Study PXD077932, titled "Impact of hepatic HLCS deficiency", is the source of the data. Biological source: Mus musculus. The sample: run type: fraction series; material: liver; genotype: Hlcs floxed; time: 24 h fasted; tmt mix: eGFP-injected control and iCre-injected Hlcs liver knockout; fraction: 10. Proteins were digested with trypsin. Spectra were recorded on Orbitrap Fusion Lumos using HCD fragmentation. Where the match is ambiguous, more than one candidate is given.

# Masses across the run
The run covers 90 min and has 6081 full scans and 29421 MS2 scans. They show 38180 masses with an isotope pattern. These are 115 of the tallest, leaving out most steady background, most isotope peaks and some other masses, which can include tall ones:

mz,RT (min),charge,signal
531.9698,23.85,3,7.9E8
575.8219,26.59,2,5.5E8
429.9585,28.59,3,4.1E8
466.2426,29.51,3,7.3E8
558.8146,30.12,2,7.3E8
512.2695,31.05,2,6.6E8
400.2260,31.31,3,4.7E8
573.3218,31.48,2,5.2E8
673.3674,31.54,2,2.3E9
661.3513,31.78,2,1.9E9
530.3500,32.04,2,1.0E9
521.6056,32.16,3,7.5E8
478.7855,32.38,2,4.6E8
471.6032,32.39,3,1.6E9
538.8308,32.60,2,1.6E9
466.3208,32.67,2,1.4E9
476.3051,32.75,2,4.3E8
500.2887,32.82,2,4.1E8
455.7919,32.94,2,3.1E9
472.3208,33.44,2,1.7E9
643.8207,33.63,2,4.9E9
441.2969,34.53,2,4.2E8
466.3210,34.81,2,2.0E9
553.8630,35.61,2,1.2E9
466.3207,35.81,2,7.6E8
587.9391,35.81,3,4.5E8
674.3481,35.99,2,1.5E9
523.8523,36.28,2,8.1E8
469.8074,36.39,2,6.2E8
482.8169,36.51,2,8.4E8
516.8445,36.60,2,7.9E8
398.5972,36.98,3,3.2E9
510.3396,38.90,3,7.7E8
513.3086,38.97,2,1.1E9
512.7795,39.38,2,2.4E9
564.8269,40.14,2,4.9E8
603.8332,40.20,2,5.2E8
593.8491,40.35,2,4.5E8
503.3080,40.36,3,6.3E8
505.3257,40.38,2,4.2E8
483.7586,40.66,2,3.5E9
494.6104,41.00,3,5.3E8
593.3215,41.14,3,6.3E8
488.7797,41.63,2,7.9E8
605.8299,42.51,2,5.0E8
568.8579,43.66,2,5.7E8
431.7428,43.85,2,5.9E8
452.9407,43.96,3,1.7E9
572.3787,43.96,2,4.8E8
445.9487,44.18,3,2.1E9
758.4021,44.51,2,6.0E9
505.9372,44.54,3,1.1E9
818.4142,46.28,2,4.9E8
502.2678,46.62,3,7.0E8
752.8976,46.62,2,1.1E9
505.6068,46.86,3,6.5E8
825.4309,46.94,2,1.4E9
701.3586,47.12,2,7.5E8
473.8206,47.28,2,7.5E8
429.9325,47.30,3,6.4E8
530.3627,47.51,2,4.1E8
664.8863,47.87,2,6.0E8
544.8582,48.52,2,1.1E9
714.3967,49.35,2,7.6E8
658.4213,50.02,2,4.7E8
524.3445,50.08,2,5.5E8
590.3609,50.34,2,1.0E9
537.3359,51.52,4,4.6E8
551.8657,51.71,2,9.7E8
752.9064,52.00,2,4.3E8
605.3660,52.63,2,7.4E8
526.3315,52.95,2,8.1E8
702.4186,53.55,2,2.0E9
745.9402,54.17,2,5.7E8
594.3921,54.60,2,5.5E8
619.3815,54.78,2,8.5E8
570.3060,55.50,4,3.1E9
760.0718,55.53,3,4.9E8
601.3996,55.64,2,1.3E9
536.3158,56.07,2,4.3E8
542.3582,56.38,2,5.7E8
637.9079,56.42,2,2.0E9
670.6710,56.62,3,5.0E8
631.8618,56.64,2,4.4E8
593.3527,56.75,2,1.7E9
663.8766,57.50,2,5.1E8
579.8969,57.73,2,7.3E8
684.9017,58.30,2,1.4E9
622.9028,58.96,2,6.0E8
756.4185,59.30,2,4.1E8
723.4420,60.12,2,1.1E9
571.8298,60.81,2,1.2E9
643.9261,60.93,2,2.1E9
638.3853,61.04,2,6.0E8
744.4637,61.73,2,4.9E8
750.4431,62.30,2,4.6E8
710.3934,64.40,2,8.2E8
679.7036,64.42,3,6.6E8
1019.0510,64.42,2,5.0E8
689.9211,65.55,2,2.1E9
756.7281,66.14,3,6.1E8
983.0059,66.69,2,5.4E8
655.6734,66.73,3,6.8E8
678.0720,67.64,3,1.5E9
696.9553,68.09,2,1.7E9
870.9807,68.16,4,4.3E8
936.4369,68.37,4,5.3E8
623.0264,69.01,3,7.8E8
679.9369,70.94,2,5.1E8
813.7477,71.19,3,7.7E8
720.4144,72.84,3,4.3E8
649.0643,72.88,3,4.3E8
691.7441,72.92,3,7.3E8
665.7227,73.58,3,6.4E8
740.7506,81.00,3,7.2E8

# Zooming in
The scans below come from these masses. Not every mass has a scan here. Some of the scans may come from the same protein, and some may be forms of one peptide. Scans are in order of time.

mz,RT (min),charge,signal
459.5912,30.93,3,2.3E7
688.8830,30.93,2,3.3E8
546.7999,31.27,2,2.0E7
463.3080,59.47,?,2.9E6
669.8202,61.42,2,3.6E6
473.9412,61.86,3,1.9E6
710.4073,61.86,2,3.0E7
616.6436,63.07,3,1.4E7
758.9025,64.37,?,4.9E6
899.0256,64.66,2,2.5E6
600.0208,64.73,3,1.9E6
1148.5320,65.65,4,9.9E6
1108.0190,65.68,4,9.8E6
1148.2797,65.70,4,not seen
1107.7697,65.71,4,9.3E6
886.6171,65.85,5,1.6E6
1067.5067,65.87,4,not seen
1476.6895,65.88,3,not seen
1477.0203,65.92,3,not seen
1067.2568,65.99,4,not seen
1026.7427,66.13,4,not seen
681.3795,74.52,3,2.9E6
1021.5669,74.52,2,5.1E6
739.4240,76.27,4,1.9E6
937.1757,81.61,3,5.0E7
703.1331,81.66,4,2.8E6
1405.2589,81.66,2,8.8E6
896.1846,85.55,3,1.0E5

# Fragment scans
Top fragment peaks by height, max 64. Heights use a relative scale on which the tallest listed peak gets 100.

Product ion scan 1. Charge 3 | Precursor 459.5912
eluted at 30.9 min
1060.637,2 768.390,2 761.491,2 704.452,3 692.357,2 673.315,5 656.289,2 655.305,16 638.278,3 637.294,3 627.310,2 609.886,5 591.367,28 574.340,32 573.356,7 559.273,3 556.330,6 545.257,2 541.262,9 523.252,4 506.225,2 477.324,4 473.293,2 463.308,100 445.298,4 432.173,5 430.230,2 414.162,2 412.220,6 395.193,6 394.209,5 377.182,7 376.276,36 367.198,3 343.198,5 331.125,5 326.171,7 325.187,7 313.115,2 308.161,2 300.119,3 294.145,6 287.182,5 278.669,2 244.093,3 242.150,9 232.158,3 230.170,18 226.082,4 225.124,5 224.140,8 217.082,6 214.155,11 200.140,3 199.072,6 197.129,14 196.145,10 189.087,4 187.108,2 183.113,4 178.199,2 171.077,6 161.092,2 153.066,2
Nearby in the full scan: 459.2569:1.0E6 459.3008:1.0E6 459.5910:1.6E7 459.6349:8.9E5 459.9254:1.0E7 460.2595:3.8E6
Candidates: {"QLTSENLQSK(+229.16)": "99%"}
Ions assigned: 161.09 int TS-CO; 171.08 int TS-H2O; 189.09 int TS; 199.07 int SE-H2O; 214.16 a(2); 217.08 int SE; 224.14 b(2)-H2O; 225.12 b(2)-NH3; 226.08 int EN-H2O; 230.17 whole tag; 232.16 y(2)++; 242.15 b(2); 244.09 int EN; 287.18 y(3)-H2O++; 313.12 int SEN-H2O; 325.19 b(3)-H2O; 326.17 b(3)-NH3; 331.13 int SEN; 343.20 b(3); 376.28 y(1); 412.22 b(4)-H2O; 430.23 b(4); 432.17 int TSEN; 445.30 y(2)-H2O; 463.31 y(2); 541.26 b(5)-H2O; 559.27 b(5); 573.36 y(3)-H2O; 574.34 y(3)-NH3; 591.37 y(3); 655.31 b(6)-H2O; 656.29 b(6)-NH3; 673.32 b(6); 704.45 y(4); 768.39 b(7)-H2O

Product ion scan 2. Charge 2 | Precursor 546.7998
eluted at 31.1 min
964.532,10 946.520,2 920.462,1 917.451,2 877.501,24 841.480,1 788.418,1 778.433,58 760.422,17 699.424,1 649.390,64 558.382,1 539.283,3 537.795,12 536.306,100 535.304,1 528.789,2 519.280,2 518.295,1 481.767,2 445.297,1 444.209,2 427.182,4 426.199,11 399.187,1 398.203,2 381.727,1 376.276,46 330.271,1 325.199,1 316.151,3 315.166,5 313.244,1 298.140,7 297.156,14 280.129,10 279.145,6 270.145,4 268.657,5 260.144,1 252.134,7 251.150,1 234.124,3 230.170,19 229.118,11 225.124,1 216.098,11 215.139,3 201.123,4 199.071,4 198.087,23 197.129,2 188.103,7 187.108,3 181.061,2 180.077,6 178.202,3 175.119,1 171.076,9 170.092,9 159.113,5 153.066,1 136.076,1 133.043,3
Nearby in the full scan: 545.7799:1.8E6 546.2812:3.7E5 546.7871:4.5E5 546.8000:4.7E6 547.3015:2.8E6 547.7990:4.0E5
Candidates: {"(+42.01)-AGVSSLC(+57.02)K(+229.16)": "75%", "none of these": "25%"}
Ions assigned: 133.04 imm C(cam); 153.07 b(2)-H2O; 159.11 int VS-CO; 171.08 b(2); 187.11 int VS; 201.12 int SL; 230.17 whole tag; 252.13 b(3)-H2O; 270.15 b(3); 376.28 y(1); 426.20 b(5)-H2O; 444.21 b(5); 481.77 y(7)-NH3++; 518.30 y(2)-H2O; 519.28 y(2)-NH3; 536.31 y(2); 537.80 parent-H2O++; 539.28 b(6)-H2O; 649.39 y(3)

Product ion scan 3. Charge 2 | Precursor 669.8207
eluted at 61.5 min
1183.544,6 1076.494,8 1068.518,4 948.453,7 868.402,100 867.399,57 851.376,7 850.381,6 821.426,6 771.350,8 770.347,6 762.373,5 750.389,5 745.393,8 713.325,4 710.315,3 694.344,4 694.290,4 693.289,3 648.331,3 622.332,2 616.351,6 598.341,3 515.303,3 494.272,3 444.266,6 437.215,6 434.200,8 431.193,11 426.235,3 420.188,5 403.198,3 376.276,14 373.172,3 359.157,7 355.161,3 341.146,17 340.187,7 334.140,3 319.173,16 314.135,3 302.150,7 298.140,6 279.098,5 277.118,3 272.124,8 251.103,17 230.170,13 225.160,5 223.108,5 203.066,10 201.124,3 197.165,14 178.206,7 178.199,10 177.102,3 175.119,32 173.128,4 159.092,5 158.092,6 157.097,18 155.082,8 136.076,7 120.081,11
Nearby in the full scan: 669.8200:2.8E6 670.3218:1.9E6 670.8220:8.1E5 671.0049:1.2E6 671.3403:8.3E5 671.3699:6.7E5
Candidates: {"GVDSIPGFEFDR": "99%"}
Ions assigned: 120.08 imm F; 157.10 b(2); 158.09 y(1)-NH3; 175.12 y(1); 272.12 b(3); 302.15 int PGF; 334.14 int GFE; 341.15 b(4)-H2O; 359.16 b(4); 420.19 y(3)-NH3; 431.19 int PGFE; 434.20 y(7)++; 437.22 y(3); 693.29 int PGFEFD; 713.33 y(5); 770.35 y(6); 850.38 y(7)-NH3; 867.40 y(7)

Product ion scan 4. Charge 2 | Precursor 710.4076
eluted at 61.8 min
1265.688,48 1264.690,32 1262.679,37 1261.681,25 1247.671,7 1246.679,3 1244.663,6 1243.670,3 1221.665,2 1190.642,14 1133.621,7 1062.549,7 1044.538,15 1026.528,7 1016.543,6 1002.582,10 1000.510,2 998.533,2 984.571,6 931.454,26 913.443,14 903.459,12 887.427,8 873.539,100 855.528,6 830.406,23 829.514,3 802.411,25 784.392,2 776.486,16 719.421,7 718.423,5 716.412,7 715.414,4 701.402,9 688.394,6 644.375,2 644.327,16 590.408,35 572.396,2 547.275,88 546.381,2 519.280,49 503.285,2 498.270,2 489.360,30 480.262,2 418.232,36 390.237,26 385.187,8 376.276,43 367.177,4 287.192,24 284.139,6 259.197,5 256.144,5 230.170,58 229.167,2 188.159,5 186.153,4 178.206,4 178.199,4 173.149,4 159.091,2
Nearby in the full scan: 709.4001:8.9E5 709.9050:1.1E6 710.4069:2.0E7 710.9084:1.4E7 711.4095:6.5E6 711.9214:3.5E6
Candidates: {"(+229.16)-GMEPWTLK(+229.16)": "99%"}
Ions assigned: 159.09 imm W; 230.17 whole tag; 256.14 int PW-CO; 259.20 a(1); 284.14 int PW; 287.19 b(1); 367.18 int PWT-H2O; 376.28 y(1); 385.19 int PWT; 390.24 a(2); 418.23 b(2); 489.36 y(2); 498.27 int PWTL; 519.28 a(3); 547.28 b(3); 572.40 y(3)-H2O; 590.41 y(3); 644.33 b(4); 701.40 parent-H2O++; 776.49 y(4); 802.41 a(5); 830.41 b(5); 855.53 y(5)-H2O; 873.54 y(5); 903.46 a(6); 913.44 b(6)-H2O; 931.45 b(6); 984.57 y(6)-H2O; 1002.58 y(6); 1016.54 a(7); 1026.53 b(7)-H2O; 1044.54 b(7); 1133.62 y(7)

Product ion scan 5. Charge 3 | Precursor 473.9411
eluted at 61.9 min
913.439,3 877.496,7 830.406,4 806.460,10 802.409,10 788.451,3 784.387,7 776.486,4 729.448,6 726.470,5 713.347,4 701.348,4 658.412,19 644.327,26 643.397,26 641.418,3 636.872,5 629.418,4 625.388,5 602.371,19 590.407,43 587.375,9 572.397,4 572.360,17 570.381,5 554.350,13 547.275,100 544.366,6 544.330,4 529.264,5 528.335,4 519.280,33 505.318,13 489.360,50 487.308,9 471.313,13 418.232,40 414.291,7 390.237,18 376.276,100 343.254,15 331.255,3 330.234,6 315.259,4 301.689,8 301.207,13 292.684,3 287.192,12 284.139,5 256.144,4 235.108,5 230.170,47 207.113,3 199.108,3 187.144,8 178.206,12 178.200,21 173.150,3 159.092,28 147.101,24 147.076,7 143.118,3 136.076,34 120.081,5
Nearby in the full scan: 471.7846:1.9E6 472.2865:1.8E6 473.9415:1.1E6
Same neutral mass as scan 4, in a different charge state and at about the same time. Shared peaks include that scan's b(2), b(3), b(4), b(5), y(1), y(2), y(3) and y(4).
Candidates: {"(+229.16)-GMEPWTLK(+229.16)": "99%"}
Ions assigned: 159.09 imm W; 230.17 whole tag; 256.14 int PW-CO; 284.14 int PW; 287.19 b(1); 376.28 y(1); 390.24 a(2); 418.23 b(2); 489.36 y(2); 519.28 a(3); 529.26 b(3)-H2O; 547.28 b(3); 572.40 y(3)-H2O; 590.41 y(3); 644.33 b(4); 776.49 y(4); 802.41 a(5); 830.41 b(5); 913.44 b(6)-H2O

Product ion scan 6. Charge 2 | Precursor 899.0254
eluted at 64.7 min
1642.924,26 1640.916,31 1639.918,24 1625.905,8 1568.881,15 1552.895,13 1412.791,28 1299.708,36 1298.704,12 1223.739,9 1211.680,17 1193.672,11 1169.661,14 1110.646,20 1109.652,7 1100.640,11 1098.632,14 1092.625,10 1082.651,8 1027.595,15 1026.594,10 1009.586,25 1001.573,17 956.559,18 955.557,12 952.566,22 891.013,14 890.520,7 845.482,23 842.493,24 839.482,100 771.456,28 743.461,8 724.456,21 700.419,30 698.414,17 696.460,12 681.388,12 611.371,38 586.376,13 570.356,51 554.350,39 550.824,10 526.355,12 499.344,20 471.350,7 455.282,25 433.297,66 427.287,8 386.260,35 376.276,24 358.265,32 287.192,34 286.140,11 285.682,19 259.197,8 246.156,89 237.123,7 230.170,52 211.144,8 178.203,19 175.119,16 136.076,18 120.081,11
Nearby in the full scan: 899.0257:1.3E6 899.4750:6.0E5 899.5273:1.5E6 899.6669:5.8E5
Candidates: {"(+229.16)-GVLSNAAGPLLLTDAR": "99%"}
Ions assigned: 175.12 y(1); 230.17 whole tag; 246.16 y(2); 259.20 a(1); 287.19 b(1); 358.27 a(2); 386.26 b(2); 471.35 a(3); 499.34 b(3); 586.38 b(4); 700.42 b(5); 743.46 a(6); 771.46 b(6); 842.49 b(7); 955.56 y(9); 1026.59 y(10); 1092.63 b(10)-NH3; 1109.65 b(10); 1193.67 y(12)-H2O; 1211.68 y(12); 1298.70 y(13)

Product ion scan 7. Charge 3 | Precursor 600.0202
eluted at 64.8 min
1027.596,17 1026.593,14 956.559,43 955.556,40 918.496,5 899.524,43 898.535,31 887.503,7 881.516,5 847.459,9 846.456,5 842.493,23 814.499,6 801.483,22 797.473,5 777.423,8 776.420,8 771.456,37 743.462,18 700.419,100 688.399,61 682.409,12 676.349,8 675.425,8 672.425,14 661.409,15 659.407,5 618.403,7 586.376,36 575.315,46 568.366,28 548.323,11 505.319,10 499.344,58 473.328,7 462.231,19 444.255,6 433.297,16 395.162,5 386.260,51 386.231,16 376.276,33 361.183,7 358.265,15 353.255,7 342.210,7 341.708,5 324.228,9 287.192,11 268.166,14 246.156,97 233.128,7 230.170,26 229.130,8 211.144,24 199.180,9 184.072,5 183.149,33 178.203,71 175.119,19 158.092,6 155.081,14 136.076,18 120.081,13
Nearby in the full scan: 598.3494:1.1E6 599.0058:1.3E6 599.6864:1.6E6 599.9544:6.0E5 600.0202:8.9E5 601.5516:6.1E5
Candidates: {"(+229.16)-GVLSNAAGPLLLTDAR picked at isotope +1": "99%"}
Ions assigned: 155.08 int GP; 158.09 y(1)-NH3; 175.12 y(1); 183.15 int PL-CO; 211.14 int PL; 229.13 y(2)-NH3; 230.17 whole tag; 246.16 y(2); 268.17 int GPL; 287.19 b(1); 324.23 int PLL; 358.27 a(2); 361.18 y(3); 386.26 b(2); 462.23 y(4); 499.34 b(3); 568.37 b(4)-H2O; 575.32 y(5); 586.38 b(4); 672.43 a(5); 682.41 b(5)-H2O; 688.40 y(6); 700.42 b(5); 743.46 a(6); 771.46 b(6); 801.48 y(7); 814.50 a(7); 842.49 b(7); 898.54 y(8); 955.56 y(9); 956.56 y(9) iso1; 1026.59 y(10); 1027.60 y(10) iso1

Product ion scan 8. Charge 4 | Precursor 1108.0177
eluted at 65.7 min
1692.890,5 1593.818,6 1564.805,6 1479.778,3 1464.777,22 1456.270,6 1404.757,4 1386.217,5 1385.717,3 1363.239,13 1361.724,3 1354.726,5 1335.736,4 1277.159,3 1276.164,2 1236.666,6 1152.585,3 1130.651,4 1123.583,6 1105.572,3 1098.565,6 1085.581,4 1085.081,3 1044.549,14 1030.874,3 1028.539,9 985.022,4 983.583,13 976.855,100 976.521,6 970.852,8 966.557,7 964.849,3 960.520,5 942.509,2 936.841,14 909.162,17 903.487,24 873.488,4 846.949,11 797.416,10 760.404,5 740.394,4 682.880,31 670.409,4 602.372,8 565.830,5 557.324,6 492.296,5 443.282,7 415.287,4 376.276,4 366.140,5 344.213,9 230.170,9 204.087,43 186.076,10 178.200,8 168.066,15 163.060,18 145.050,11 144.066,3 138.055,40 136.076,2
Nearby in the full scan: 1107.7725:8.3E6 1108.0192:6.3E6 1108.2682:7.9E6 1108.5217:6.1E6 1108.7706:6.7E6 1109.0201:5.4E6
Candidates: no peptide assigned

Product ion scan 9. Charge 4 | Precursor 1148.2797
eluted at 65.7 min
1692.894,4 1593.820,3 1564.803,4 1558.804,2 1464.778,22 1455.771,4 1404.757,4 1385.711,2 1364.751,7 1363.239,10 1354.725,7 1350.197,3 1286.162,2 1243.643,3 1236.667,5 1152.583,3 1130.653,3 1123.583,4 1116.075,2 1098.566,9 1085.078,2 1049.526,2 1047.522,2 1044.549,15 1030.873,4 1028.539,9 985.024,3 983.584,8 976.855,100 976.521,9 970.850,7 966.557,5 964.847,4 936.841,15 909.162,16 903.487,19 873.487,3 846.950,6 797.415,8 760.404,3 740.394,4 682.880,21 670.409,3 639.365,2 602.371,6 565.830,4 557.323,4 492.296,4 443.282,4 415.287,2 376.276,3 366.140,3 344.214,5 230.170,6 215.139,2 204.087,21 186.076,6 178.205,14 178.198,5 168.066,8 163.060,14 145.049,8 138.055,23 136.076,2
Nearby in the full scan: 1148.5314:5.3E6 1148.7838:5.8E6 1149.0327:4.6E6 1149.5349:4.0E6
Candidates: {"(+229.16)-NVNISYIVNDSFFPQRPEK(+229.16) and an N-glycan of composition HexNAc2Hex9 (+1864.634 Da), position not fixed by the fragments": "90%"}
Ions assigned: 136.08 imm Y; 138.06 oxonium HexNAc fragment; 168.07 oxonium HexNAc-2H2O; 186.08 oxonium HexNAc-H2O; 204.09 oxonium HexNAc; 230.17 whole tag; 344.21 b(1); 366.14 oxonium HexHexNAc; 376.28 y(1); 415.29 a(2); 443.28 b(2); 492.30 y(6)++; 557.32 b(3); 565.83 y(7)++; 602.37 y(3); 639.37 y(8)++; 670.41 b(4); 682.88 y(9)++; 740.39 y(10)++; 797.42 y(11)++; 846.95 y(12)++; 903.49 y(13)++; 909.16 Y0+++; 966.56 y(6)-NH3; 976.86 Y1+++; 983.58 y(6); 985.02 y(14)++; 1028.54 y(15)++; 1044.55 Y2+++; 1085.08 y(16)++; 1098.57 Y3+++; 1130.65 y(7); 1152.58 Y4+++; 1363.24 Y0++; 1364.75 y(9); 1464.78 Y1++; 1593.82 y(11); 1692.89 y(12)

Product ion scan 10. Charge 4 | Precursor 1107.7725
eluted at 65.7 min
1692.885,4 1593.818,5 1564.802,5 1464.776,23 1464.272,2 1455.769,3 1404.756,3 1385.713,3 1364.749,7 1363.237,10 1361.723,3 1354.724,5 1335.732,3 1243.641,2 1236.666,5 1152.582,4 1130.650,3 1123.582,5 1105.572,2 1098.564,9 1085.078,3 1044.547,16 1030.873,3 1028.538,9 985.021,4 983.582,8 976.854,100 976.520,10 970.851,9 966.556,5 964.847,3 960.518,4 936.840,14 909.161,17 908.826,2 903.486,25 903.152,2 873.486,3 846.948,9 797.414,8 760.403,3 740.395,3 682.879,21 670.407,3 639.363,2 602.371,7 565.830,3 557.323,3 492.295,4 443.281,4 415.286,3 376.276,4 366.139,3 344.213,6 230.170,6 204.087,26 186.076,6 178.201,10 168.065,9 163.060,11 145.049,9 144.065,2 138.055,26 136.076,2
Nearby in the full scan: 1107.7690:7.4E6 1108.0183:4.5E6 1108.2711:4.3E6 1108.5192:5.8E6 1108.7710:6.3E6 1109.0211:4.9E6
Candidates: {"(+229.16)-NVNISYIVNDSFFPQRPEK(+229.16), carrying an N-glycan of composition HexNAc2Hex8 (+1702.581 Da) at an undetermined site": "90%"}
Ions assigned: 136.08 imm Y; 138.06 oxonium HexNAc fragment; 144.07 oxonium HexNAc fragment; 168.07 oxonium HexNAc-2H2O; 186.08 oxonium HexNAc-H2O; 204.09 oxonium HexNAc; 230.17 whole tag; 344.21 b(1); 366.14 oxonium HexHexNAc; 376.28 y(1); 415.29 a(2); 443.28 b(2); 492.30 y(6)++; 557.32 b(3); 565.83 y(7)++; 602.37 y(3); 639.36 y(8)++; 670.41 b(4); 682.88 y(9)++; 740.40 y(10)++; 797.41 y(11)++; 846.95 y(12)++; 903.49 y(13)++; 909.16 Y0+++; 966.56 y(6)-NH3; 976.85 Y1+++; 983.58 y(6); 985.02 y(14)++; 1028.54 y(15)++; 1044.55 Y2+++; 1085.08 y(16)++; 1098.56 Y3+++; 1130.65 y(7); 1152.58 Y4+++; 1361.72 b(10); 1363.24 Y0++; 1364.75 y(9); 1464.78 Y1++; 1593.82 y(11); 1692.89 y(12)

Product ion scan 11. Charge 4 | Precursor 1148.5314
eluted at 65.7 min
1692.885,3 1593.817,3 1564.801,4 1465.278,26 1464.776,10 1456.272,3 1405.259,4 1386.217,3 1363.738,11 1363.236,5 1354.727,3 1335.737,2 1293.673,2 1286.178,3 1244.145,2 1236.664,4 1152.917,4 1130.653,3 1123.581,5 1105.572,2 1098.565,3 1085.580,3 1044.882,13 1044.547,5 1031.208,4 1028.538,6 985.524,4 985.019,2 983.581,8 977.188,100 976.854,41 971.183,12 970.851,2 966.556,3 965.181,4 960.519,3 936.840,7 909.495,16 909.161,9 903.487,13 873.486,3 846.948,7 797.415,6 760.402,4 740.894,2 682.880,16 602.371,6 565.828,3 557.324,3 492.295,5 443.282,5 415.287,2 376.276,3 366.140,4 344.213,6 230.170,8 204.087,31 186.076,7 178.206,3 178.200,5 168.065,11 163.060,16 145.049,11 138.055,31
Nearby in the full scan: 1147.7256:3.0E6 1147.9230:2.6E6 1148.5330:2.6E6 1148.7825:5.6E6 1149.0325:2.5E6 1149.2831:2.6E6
Candidates: unassigned

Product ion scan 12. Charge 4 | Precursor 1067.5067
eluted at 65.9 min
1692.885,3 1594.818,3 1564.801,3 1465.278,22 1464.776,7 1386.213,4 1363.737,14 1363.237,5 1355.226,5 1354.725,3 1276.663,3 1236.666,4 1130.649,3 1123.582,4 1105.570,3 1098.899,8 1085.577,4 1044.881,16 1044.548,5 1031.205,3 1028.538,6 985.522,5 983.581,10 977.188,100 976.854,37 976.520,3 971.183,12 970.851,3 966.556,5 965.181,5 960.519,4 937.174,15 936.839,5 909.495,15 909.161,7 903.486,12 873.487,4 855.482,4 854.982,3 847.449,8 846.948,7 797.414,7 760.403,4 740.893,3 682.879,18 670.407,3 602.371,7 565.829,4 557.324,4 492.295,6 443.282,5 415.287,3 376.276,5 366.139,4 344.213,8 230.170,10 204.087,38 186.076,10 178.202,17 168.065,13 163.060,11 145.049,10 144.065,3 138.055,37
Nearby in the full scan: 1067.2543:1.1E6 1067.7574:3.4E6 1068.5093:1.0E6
Candidates: no peptide assigned

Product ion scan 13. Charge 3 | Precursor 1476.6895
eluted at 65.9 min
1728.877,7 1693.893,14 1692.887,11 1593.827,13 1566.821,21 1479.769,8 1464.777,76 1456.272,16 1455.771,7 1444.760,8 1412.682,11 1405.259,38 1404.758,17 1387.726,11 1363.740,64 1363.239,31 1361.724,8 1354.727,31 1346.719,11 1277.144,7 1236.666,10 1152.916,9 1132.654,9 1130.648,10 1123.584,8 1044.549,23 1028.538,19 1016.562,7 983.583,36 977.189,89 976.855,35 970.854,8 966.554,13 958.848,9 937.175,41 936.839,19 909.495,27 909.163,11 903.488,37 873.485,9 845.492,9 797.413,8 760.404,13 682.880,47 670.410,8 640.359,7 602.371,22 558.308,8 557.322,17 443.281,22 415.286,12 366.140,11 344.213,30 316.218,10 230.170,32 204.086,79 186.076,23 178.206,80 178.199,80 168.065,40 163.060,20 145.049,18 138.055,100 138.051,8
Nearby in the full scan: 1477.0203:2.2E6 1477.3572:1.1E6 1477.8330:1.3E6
Candidates: {"(+229.16)-NVNISYIVNDSFFPQRPEK(+229.16) with an N-glycan of composition HexNAc2Hex8 (+1702.581 Da) (unlocalised)": "90%"}
Ions assigned: 138.06 oxonium HexNAc fragment; 168.07 oxonium HexNAc-2H2O; 186.08 oxonium HexNAc-H2O; 204.09 oxonium HexNAc; 230.17 whole tag; 316.22 a(1); 344.21 b(1); 366.14 oxonium HexHexNAc; 415.29 a(2); 443.28 b(2); 557.32 b(3); 602.37 y(3); 670.41 b(4); 682.88 y(9)++; 797.41 y(11)++; 903.49 y(13)++; 909.16 Y0+++; 909.50 Y0+++ iso1; 966.55 y(6)-NH3; 976.86 Y1+++; 977.19 Y1+++ iso1; 983.58 y(6); 1016.56 b(7)-NH3; 1028.54 y(15)++; 1044.55 Y2+++; 1130.65 y(7); 1132.65 b(8); 1361.72 b(10); 1363.24 Y0++; 1363.74 Y0++ iso1; 1464.78 Y1++; 1479.77 y(10); 1593.83 y(11); 1692.89 y(12); 1693.89 y(12) iso1

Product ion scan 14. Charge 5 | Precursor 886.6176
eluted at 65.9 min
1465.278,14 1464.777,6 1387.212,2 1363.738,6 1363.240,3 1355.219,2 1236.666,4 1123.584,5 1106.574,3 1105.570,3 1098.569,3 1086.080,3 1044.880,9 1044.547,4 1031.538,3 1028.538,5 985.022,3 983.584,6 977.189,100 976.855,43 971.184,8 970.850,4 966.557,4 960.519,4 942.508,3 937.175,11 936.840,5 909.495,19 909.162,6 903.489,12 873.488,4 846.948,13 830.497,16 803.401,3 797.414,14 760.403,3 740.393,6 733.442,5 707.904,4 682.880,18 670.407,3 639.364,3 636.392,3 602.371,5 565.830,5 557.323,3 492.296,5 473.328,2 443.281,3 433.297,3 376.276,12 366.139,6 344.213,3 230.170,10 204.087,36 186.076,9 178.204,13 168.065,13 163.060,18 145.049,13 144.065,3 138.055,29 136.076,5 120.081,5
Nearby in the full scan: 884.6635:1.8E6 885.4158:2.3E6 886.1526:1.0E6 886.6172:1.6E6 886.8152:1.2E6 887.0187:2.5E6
Candidates: no peptide assigned

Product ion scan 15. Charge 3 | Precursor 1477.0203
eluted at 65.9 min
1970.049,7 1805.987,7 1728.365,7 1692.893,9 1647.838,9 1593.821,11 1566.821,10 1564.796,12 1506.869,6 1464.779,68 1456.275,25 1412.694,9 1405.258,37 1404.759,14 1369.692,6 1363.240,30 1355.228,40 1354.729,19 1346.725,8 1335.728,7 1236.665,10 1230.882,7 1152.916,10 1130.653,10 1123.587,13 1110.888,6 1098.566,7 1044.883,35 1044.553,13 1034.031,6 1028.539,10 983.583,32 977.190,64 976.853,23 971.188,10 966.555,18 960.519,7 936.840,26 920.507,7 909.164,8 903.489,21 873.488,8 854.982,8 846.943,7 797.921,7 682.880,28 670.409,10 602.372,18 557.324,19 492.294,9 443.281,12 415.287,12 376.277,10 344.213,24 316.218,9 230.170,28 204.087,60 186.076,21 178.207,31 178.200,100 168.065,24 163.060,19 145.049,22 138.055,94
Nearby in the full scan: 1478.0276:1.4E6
Candidates: no confident match

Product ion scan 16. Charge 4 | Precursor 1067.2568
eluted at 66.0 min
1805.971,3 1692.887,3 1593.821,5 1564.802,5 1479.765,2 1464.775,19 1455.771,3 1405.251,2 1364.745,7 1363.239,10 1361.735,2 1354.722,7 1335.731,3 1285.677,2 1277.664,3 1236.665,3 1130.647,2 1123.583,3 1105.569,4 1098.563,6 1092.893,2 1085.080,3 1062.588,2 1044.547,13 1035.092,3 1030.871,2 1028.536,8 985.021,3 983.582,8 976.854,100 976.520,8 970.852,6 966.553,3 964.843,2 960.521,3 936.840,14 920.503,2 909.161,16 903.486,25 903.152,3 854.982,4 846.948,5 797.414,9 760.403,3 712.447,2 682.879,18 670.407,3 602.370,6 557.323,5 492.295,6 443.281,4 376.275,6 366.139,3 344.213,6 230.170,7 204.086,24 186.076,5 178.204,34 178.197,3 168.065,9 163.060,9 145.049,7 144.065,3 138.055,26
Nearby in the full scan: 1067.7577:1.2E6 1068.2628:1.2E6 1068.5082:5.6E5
Candidates: {"(+229.16)-NVNISYIVNDSFFPQRPEK(+229.16) with an N-glycan of composition HexNAc2Hex7 (+1540.529 Da) (unlocalised)": "90%"}
Ions assigned: 138.06 oxonium HexNAc fragment; 144.07 oxonium HexNAc fragment; 168.07 oxonium HexNAc-2H2O; 186.08 oxonium HexNAc-H2O; 204.09 oxonium HexNAc; 230.17 whole tag; 344.21 b(1); 366.14 oxonium HexHexNAc; 376.28 y(1); 443.28 b(2); 492.30 y(6)++; 557.32 b(3); 602.37 y(3); 670.41 b(4); 682.88 y(9)++; 797.41 y(11)++; 846.95 y(12)++; 903.49 y(13)++; 909.16 Y0+++; 920.50 b(6); 966.55 y(6)-NH3; 976.85 Y1+++; 983.58 y(6); 985.02 y(14)++; 1028.54 y(15)++; 1044.55 Y2+++; 1085.08 y(16)++; 1098.56 Y3+++; 1130.65 y(7); 1361.74 b(10); 1363.24 Y0++; 1364.75 y(9); 1464.78 Y1++; 1479.77 y(10); 1593.82 y(11); 1692.89 y(12); 1805.97 y(13)

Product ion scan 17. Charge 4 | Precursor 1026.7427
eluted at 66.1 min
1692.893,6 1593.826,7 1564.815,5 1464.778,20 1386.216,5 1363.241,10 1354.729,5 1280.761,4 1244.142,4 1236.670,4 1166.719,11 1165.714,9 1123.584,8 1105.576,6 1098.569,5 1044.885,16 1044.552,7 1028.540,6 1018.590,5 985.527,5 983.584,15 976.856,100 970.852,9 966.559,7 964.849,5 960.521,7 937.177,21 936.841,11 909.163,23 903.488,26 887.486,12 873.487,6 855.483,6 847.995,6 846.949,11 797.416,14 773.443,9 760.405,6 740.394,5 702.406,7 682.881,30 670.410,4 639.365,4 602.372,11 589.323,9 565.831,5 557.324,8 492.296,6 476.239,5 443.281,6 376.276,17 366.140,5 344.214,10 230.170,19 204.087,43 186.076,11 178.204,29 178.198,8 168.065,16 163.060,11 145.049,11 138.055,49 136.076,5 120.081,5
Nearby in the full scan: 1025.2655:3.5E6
Candidates: {"(+229.16)-NVNISYIVNDSFFPQRPEK(+229.16) and an N-glycan of composition HexNAc2Hex6 (+1378.476 Da), position not fixed by the fragments": "90%"}
Ions assigned: 120.08 imm F; 136.08 imm Y; 138.06 oxonium HexNAc fragment; 168.07 oxonium HexNAc-2H2O; 186.08 oxonium HexNAc-H2O; 204.09 oxonium HexNAc; 230.17 whole tag; 344.21 b(1); 366.14 oxonium HexHexNAc; 376.28 y(1); 443.28 b(2); 492.30 y(6)++; 557.32 b(3); 565.83 y(7)++; 602.37 y(3); 639.37 y(8)++; 670.41 b(4); 682.88 y(9)++; 740.39 y(10)++; 797.42 y(11)++; 846.95 y(12)++; 903.49 y(13)++; 909.16 Y0+++; 966.56 y(6)-NH3; 976.86 Y1+++; 983.58 y(6); 1028.54 y(15)++; 1044.55 Y2+++; 1044.89 Y2+++ iso1; 1098.57 Y3+++; 1363.24 Y0++; 1464.78 Y1++; 1593.83 y(11); 1692.89 y(12)

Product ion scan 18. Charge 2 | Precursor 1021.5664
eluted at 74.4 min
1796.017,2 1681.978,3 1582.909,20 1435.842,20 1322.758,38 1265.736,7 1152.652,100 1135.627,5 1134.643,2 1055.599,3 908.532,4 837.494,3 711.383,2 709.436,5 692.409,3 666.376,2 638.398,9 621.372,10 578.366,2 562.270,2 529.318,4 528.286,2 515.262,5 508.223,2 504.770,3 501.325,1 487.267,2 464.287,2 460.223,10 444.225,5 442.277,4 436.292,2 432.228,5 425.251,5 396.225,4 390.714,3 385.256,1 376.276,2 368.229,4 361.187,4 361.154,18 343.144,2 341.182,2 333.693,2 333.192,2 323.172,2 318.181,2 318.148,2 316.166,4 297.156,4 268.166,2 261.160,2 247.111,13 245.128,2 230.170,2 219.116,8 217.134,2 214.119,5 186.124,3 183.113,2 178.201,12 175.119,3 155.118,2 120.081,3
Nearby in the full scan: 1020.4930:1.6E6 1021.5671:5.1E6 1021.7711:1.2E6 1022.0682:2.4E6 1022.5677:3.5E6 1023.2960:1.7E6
Candidates: {"M(+15.99)VNVFLGIPFAQAPVGPLR": "99%"}
Ions assigned: 120.08 imm F; 175.12 y(1); 183.11 b(2)-CH4SO; 186.12 int VN-CO; 214.12 int VN; 217.13 int PF-CO; 219.12 a(2); 245.13 int PF; 247.11 b(2); 261.16 int FL; 268.17 int GIP; 297.16 b(3)-CH4SO; 316.17 int PFA; 318.18 int FLG; 343.14 b(3)-H2O; 361.15 b(3); 361.19 int NVF; 368.23 y(3)-NH3; 385.26 y(3); 396.23 b(4)-CH4SO; 425.25 y(4)-NH3; 432.23 a(4); 442.28 y(4); 444.23 int PFAQ; 460.22 b(4); 464.29 int PVGPL; 515.26 int PFAQA; 621.37 y(6)-NH3; 638.40 y(6); 692.41 y(7)-NH3; 709.44 y(7); 837.49 y(8); 908.53 y(9); 1055.60 y(10); 1135.63 y(11)-NH3; 1152.65 y(11); 1265.74 y(12); 1322.76 y(13); 1435.84 y(14); 1582.91 y(15); 1681.98 y(16); 1796.02 y(17)

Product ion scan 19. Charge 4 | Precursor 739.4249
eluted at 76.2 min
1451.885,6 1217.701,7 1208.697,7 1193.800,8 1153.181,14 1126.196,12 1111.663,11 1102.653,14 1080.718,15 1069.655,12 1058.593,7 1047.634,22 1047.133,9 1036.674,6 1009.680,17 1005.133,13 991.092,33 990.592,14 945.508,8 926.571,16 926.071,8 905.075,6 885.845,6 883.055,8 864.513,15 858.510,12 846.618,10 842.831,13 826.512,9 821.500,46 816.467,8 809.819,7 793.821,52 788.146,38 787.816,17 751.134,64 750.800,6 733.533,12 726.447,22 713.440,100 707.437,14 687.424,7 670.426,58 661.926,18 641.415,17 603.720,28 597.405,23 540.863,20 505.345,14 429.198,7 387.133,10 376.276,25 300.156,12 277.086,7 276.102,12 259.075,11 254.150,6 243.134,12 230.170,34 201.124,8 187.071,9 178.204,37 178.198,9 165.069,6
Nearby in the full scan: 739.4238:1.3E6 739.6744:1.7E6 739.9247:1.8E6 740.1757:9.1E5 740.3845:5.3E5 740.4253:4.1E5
Candidates: {"ADLEM(+15.99)QIESLK(+229.16)EELAYLK(+229.16)K(+229.16)": "99%"}
Ions assigned: 187.07 b(2); 201.12 int SL; 230.17 whole tag; 243.13 int LE; 259.08 int EM(+15.99)-H2O; 276.10 int M(+15.99)Q; 277.09 int EM(+15.99); 300.16 b(3); 376.28 y(1); 429.20 b(4); 505.35 y(4)++; 540.86 y(5)++; 597.41 y(6)++; 603.72 y(9)+++; 641.42 y(10)+++; 661.93 y(7)++; 670.43 y(11)+++; 687.42 int ESLK(+229.16); 713.44 y(12)+++; 726.45 y(8)++; 733.53 y(2); 751.13 y(13)+++; 793.82 y(14)+++; 842.83 y(15)+++; 846.62 y(3); 885.85 y(16)+++; 905.08 y(9)++; 1005.13 y(11)++; 1009.68 y(4); 1069.66 y(12)++; 1080.72 y(5); 1126.20 y(13)++; 1193.80 y(6); 1451.89 y(8)

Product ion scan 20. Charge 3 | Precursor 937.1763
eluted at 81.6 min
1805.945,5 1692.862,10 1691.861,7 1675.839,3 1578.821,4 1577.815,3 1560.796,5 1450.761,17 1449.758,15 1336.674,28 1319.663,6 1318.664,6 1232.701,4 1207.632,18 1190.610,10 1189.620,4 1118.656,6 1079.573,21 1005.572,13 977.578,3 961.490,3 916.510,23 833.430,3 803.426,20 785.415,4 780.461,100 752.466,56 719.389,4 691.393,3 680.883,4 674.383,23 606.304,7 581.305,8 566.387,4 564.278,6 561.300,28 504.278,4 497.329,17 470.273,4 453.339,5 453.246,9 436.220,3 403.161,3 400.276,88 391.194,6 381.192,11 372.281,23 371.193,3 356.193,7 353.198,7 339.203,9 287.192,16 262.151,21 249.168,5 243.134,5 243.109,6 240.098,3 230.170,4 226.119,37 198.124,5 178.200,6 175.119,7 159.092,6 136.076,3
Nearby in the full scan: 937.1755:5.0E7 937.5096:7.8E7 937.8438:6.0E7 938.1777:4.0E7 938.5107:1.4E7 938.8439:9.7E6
Candidates: {"(+229.16)-GLPPWPQLNQLEQYLEIGLESR": "99%"}
Ions assigned: 136.08 imm Y; 159.09 imm W; 175.12 y(1); 198.12 int PQ-CO; 226.12 int PQ; 230.17 whole tag; 243.11 int NQ; 243.13 int LE; 262.15 y(2); 287.19 b(1); 339.20 int PQL; 356.19 int QLN; 371.19 int QLE; 372.28 a(2); 381.19 int PPW; 391.19 y(3); 400.28 b(2); 453.25 int PQLN; 497.33 b(3); 504.28 y(4); 561.30 y(5); 581.31 int PQLNQ; 606.30 int PPWPQ; 674.38 y(6); 719.39 int PPWPQL; 752.47 a(5); 780.46 b(5); 785.42 y(7)-H2O; 803.43 y(7); 916.51 y(8); 977.58 a(7); 1005.57 b(7); 1079.57 y(9); 1118.66 b(8); 1189.62 y(10)-H2O; 1190.61 y(10)-NH3; 1207.63 y(10); 1232.70 b(9); 1318.66 y(11)-H2O; 1319.66 y(11)-H2O iso1; 1336.67 y(11); 1449.76 y(12); 1450.76 y(12) iso1; 1560.80 y(13)-NH3; 1577.82 y(13); 1578.82 y(13) iso1; 1691.86 y(14); 1692.86 y(14) iso1

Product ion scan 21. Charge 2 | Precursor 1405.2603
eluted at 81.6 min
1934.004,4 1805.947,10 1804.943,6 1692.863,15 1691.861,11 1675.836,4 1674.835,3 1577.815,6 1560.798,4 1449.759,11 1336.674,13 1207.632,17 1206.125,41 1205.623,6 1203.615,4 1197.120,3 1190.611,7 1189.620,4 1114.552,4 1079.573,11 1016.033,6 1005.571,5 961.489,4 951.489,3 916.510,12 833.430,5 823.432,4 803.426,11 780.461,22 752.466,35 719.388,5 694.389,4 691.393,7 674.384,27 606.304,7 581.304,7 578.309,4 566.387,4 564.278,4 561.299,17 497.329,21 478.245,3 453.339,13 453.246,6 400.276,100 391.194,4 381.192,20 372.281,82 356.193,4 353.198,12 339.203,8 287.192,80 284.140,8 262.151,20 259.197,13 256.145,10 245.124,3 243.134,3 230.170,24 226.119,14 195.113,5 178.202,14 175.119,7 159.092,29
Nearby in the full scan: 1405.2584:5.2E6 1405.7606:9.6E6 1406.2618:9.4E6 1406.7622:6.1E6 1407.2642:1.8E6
The same neutral mass as scan 20, at another charge and at about the same time. Recurring here: scan 20's y(7), y(8), y(9), y(10), y(11), y(12), y(13) and y(14).
Candidates: {"(+229.16)-GLPPWPQLNQLEQYLEIGLESR": "99%"}
Ions assigned: 159.09 imm W; 175.12 y(1); 195.11 int PP; 226.12 int PQ; 230.17 whole tag; 243.13 int LE; 245.12 y(2)-NH3; 256.15 int PW-CO; 259.20 a(1); 262.15 y(2); 284.14 int PW; 287.19 b(1); 339.20 int PQL; 356.19 int QLN; 372.28 a(2); 381.19 int PPW; 391.19 y(3); 400.28 b(2); 453.25 int PQLN; 478.25 int PPWP; 497.33 b(3); 561.30 y(5); 581.30 int PQLNQ; 606.30 int PPWPQ; 674.38 y(6); 694.39 int PQLNQL; 719.39 int PPWPQL; 752.47 a(5); 780.46 b(5); 803.43 y(7); 916.51 y(8); 1005.57 b(7); 1079.57 y(9); 1189.62 y(10)-H2O; 1190.61 y(10)-NH3; 1197.12 y(20)-NH3++; 1205.62 y(20)++; 1207.63 y(10); 1336.67 y(11); 1449.76 y(12); 1560.80 y(13)-NH3; 1577.82 y(13); 1674.84 y(14)-NH3; 1675.84 y(14)-NH3 iso1; 1691.86 y(14); 1692.86 y(14) iso1; 1804.94 y(15); 1805.95 y(15) iso1

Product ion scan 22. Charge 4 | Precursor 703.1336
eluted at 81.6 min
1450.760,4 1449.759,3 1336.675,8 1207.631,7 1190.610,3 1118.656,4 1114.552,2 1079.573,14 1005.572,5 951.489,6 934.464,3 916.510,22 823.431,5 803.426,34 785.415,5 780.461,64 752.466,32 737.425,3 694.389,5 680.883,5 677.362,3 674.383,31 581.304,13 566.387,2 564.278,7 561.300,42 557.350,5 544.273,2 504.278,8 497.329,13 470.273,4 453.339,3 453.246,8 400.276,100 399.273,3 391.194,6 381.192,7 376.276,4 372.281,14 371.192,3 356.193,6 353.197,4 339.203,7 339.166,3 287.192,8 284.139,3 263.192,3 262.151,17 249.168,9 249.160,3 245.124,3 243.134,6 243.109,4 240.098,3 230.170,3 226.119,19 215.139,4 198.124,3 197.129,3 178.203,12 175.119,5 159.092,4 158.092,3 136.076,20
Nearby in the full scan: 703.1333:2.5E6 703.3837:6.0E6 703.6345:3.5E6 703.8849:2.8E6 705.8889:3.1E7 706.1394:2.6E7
Same neutral mass as scan 21, at another charge and at about the same time. Recurring here: that scan's y(5), y(6), y(7), y(8), y(9), y(10), y(11) and y(12).
Candidates: {"(+229.16)-GLPPWPQLNQLEQYLEIGLESR": "99%"}
Ions assigned: 136.08 imm Y; 158.09 y(1)-NH3; 159.09 imm W; 175.12 y(1); 198.12 int PQ-CO; 215.14 int LE-CO; 226.12 int PQ; 230.17 whole tag; 243.11 int NQ; 243.13 int LE; 245.12 y(2)-NH3; 262.15 y(2); 284.14 int PW; 287.19 b(1); 339.20 int PQL; 356.19 int QLN; 371.19 int QLE; 372.28 a(2); 381.19 int PPW; 391.19 y(3); 400.28 b(2); 453.25 int PQLN; 497.33 b(3); 504.28 y(4); 544.27 y(5)-NH3; 561.30 y(5); 581.30 int PQLNQ; 674.38 y(6); 694.39 int PQLNQL; 752.47 a(5); 780.46 b(5); 785.42 y(7)-H2O; 803.43 y(7); 916.51 y(8); 1005.57 b(7); 1079.57 y(9); 1118.66 b(8); 1190.61 y(10)-NH3; 1207.63 y(10); 1336.68 y(11); 1449.76 y(12); 1450.76 y(12) iso1

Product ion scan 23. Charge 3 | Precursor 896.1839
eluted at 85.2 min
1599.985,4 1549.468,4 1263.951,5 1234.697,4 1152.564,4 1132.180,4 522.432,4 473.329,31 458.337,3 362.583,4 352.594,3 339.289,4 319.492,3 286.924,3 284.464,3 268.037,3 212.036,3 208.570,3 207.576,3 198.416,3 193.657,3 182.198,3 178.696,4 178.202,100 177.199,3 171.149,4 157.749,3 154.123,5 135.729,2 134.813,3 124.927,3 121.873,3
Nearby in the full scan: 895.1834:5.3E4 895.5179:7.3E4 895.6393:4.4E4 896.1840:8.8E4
Candidates: no reliable match

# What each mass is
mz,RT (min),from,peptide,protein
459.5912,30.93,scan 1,QLTSENLQSK(+229.16),Etfdh
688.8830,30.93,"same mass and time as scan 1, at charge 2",QLTSENLQSK(+229.16),Etfdh
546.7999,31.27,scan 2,(+42.01)-AGVSSLC(+57.02)K(+229.16) (uncertain),-
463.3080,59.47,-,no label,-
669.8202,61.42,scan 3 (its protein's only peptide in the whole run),GVDSIPGFEFDR,Rnpep (rests on one peptide)
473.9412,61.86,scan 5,(+229.16)-GMEPWTLK(+229.16),Etfdh
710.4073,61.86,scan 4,(+229.16)-GMEPWTLK(+229.16),Etfdh
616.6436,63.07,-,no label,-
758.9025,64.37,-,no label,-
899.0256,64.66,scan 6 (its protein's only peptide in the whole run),(+229.16)-GVLSNAAGPLLLTDAR,Tysnd1 (rests on one peptide)
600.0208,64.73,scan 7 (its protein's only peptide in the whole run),(+229.16)-GVLSNAAGPLLLTDAR picked at isotope +1,Tysnd1 (rests on one peptide)
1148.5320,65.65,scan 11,no label,-
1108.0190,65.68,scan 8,no label,-
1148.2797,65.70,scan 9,"(+229.16)-NVNISYIVNDSFFPQRPEK(+229.16) plus an N-glycan of composition HexNAc2Hex9 (+1864.634 Da), site not determined",Ces3b
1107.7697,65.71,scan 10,"(+229.16)-NVNISYIVNDSFFPQRPEK(+229.16) and an N-glycan of composition HexNAc2Hex8 (+1702.581 Da), position not fixed by the fragments",Ces3b
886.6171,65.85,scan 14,no label,-
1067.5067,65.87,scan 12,no label,-
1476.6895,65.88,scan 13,"(+229.16)-NVNISYIVNDSFFPQRPEK(+229.16), carrying an N-glycan of composition HexNAc2Hex8 (+1702.581 Da) at an undetermined site",Ces3b
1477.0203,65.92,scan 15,no label,-
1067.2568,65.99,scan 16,"(+229.16)-NVNISYIVNDSFFPQRPEK(+229.16) plus an N-glycan of composition HexNAc2Hex7 (+1540.529 Da), site not determined",Ces3b
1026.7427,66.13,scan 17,"(+229.16)-NVNISYIVNDSFFPQRPEK(+229.16) and an N-glycan of composition HexNAc2Hex6 (+1378.476 Da), position not fixed by the fragments",Ces3b
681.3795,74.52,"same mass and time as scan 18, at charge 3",M(+15.99)VNVFLGIPFAQAPVGPLR,Ces3b
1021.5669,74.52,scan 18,M(+15.99)VNVFLGIPFAQAPVGPLR,Ces3b
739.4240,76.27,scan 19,ADLEM(+15.99)QIESLK(+229.16)EELAYLK(+229.16)K(+229.16),"KRT14 of Homo sapiens (or a close relative), a contaminant"
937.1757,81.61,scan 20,(+229.16)-GLPPWPQLNQLEQYLEIGLESR,Ces3b
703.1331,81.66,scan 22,(+229.16)-GLPPWPQLNQLEQYLEIGLESR,Ces3b
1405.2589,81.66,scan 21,(+229.16)-GLPPWPQLNQLEQYLEIGLESR,Ces3b
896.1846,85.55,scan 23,no label,-

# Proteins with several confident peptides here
- Scans 1, 4 and 5: 2 peptides of Electron transfer flavoprotein-ubiquinone oxidoreductase, mitochondrial (Etfdh, Q921G7). These scans cover residues 416-425 and 479-486 of its 616 residues.
- Scans 9, 10, 13, 16, 17, 18, 20, 21 and 22: 3 peptides of Carboxylesterase 3B (Ces3b, Q8VCU1). These scans cover residues 59-77, 309-327 and 513-534 of its 571 residues.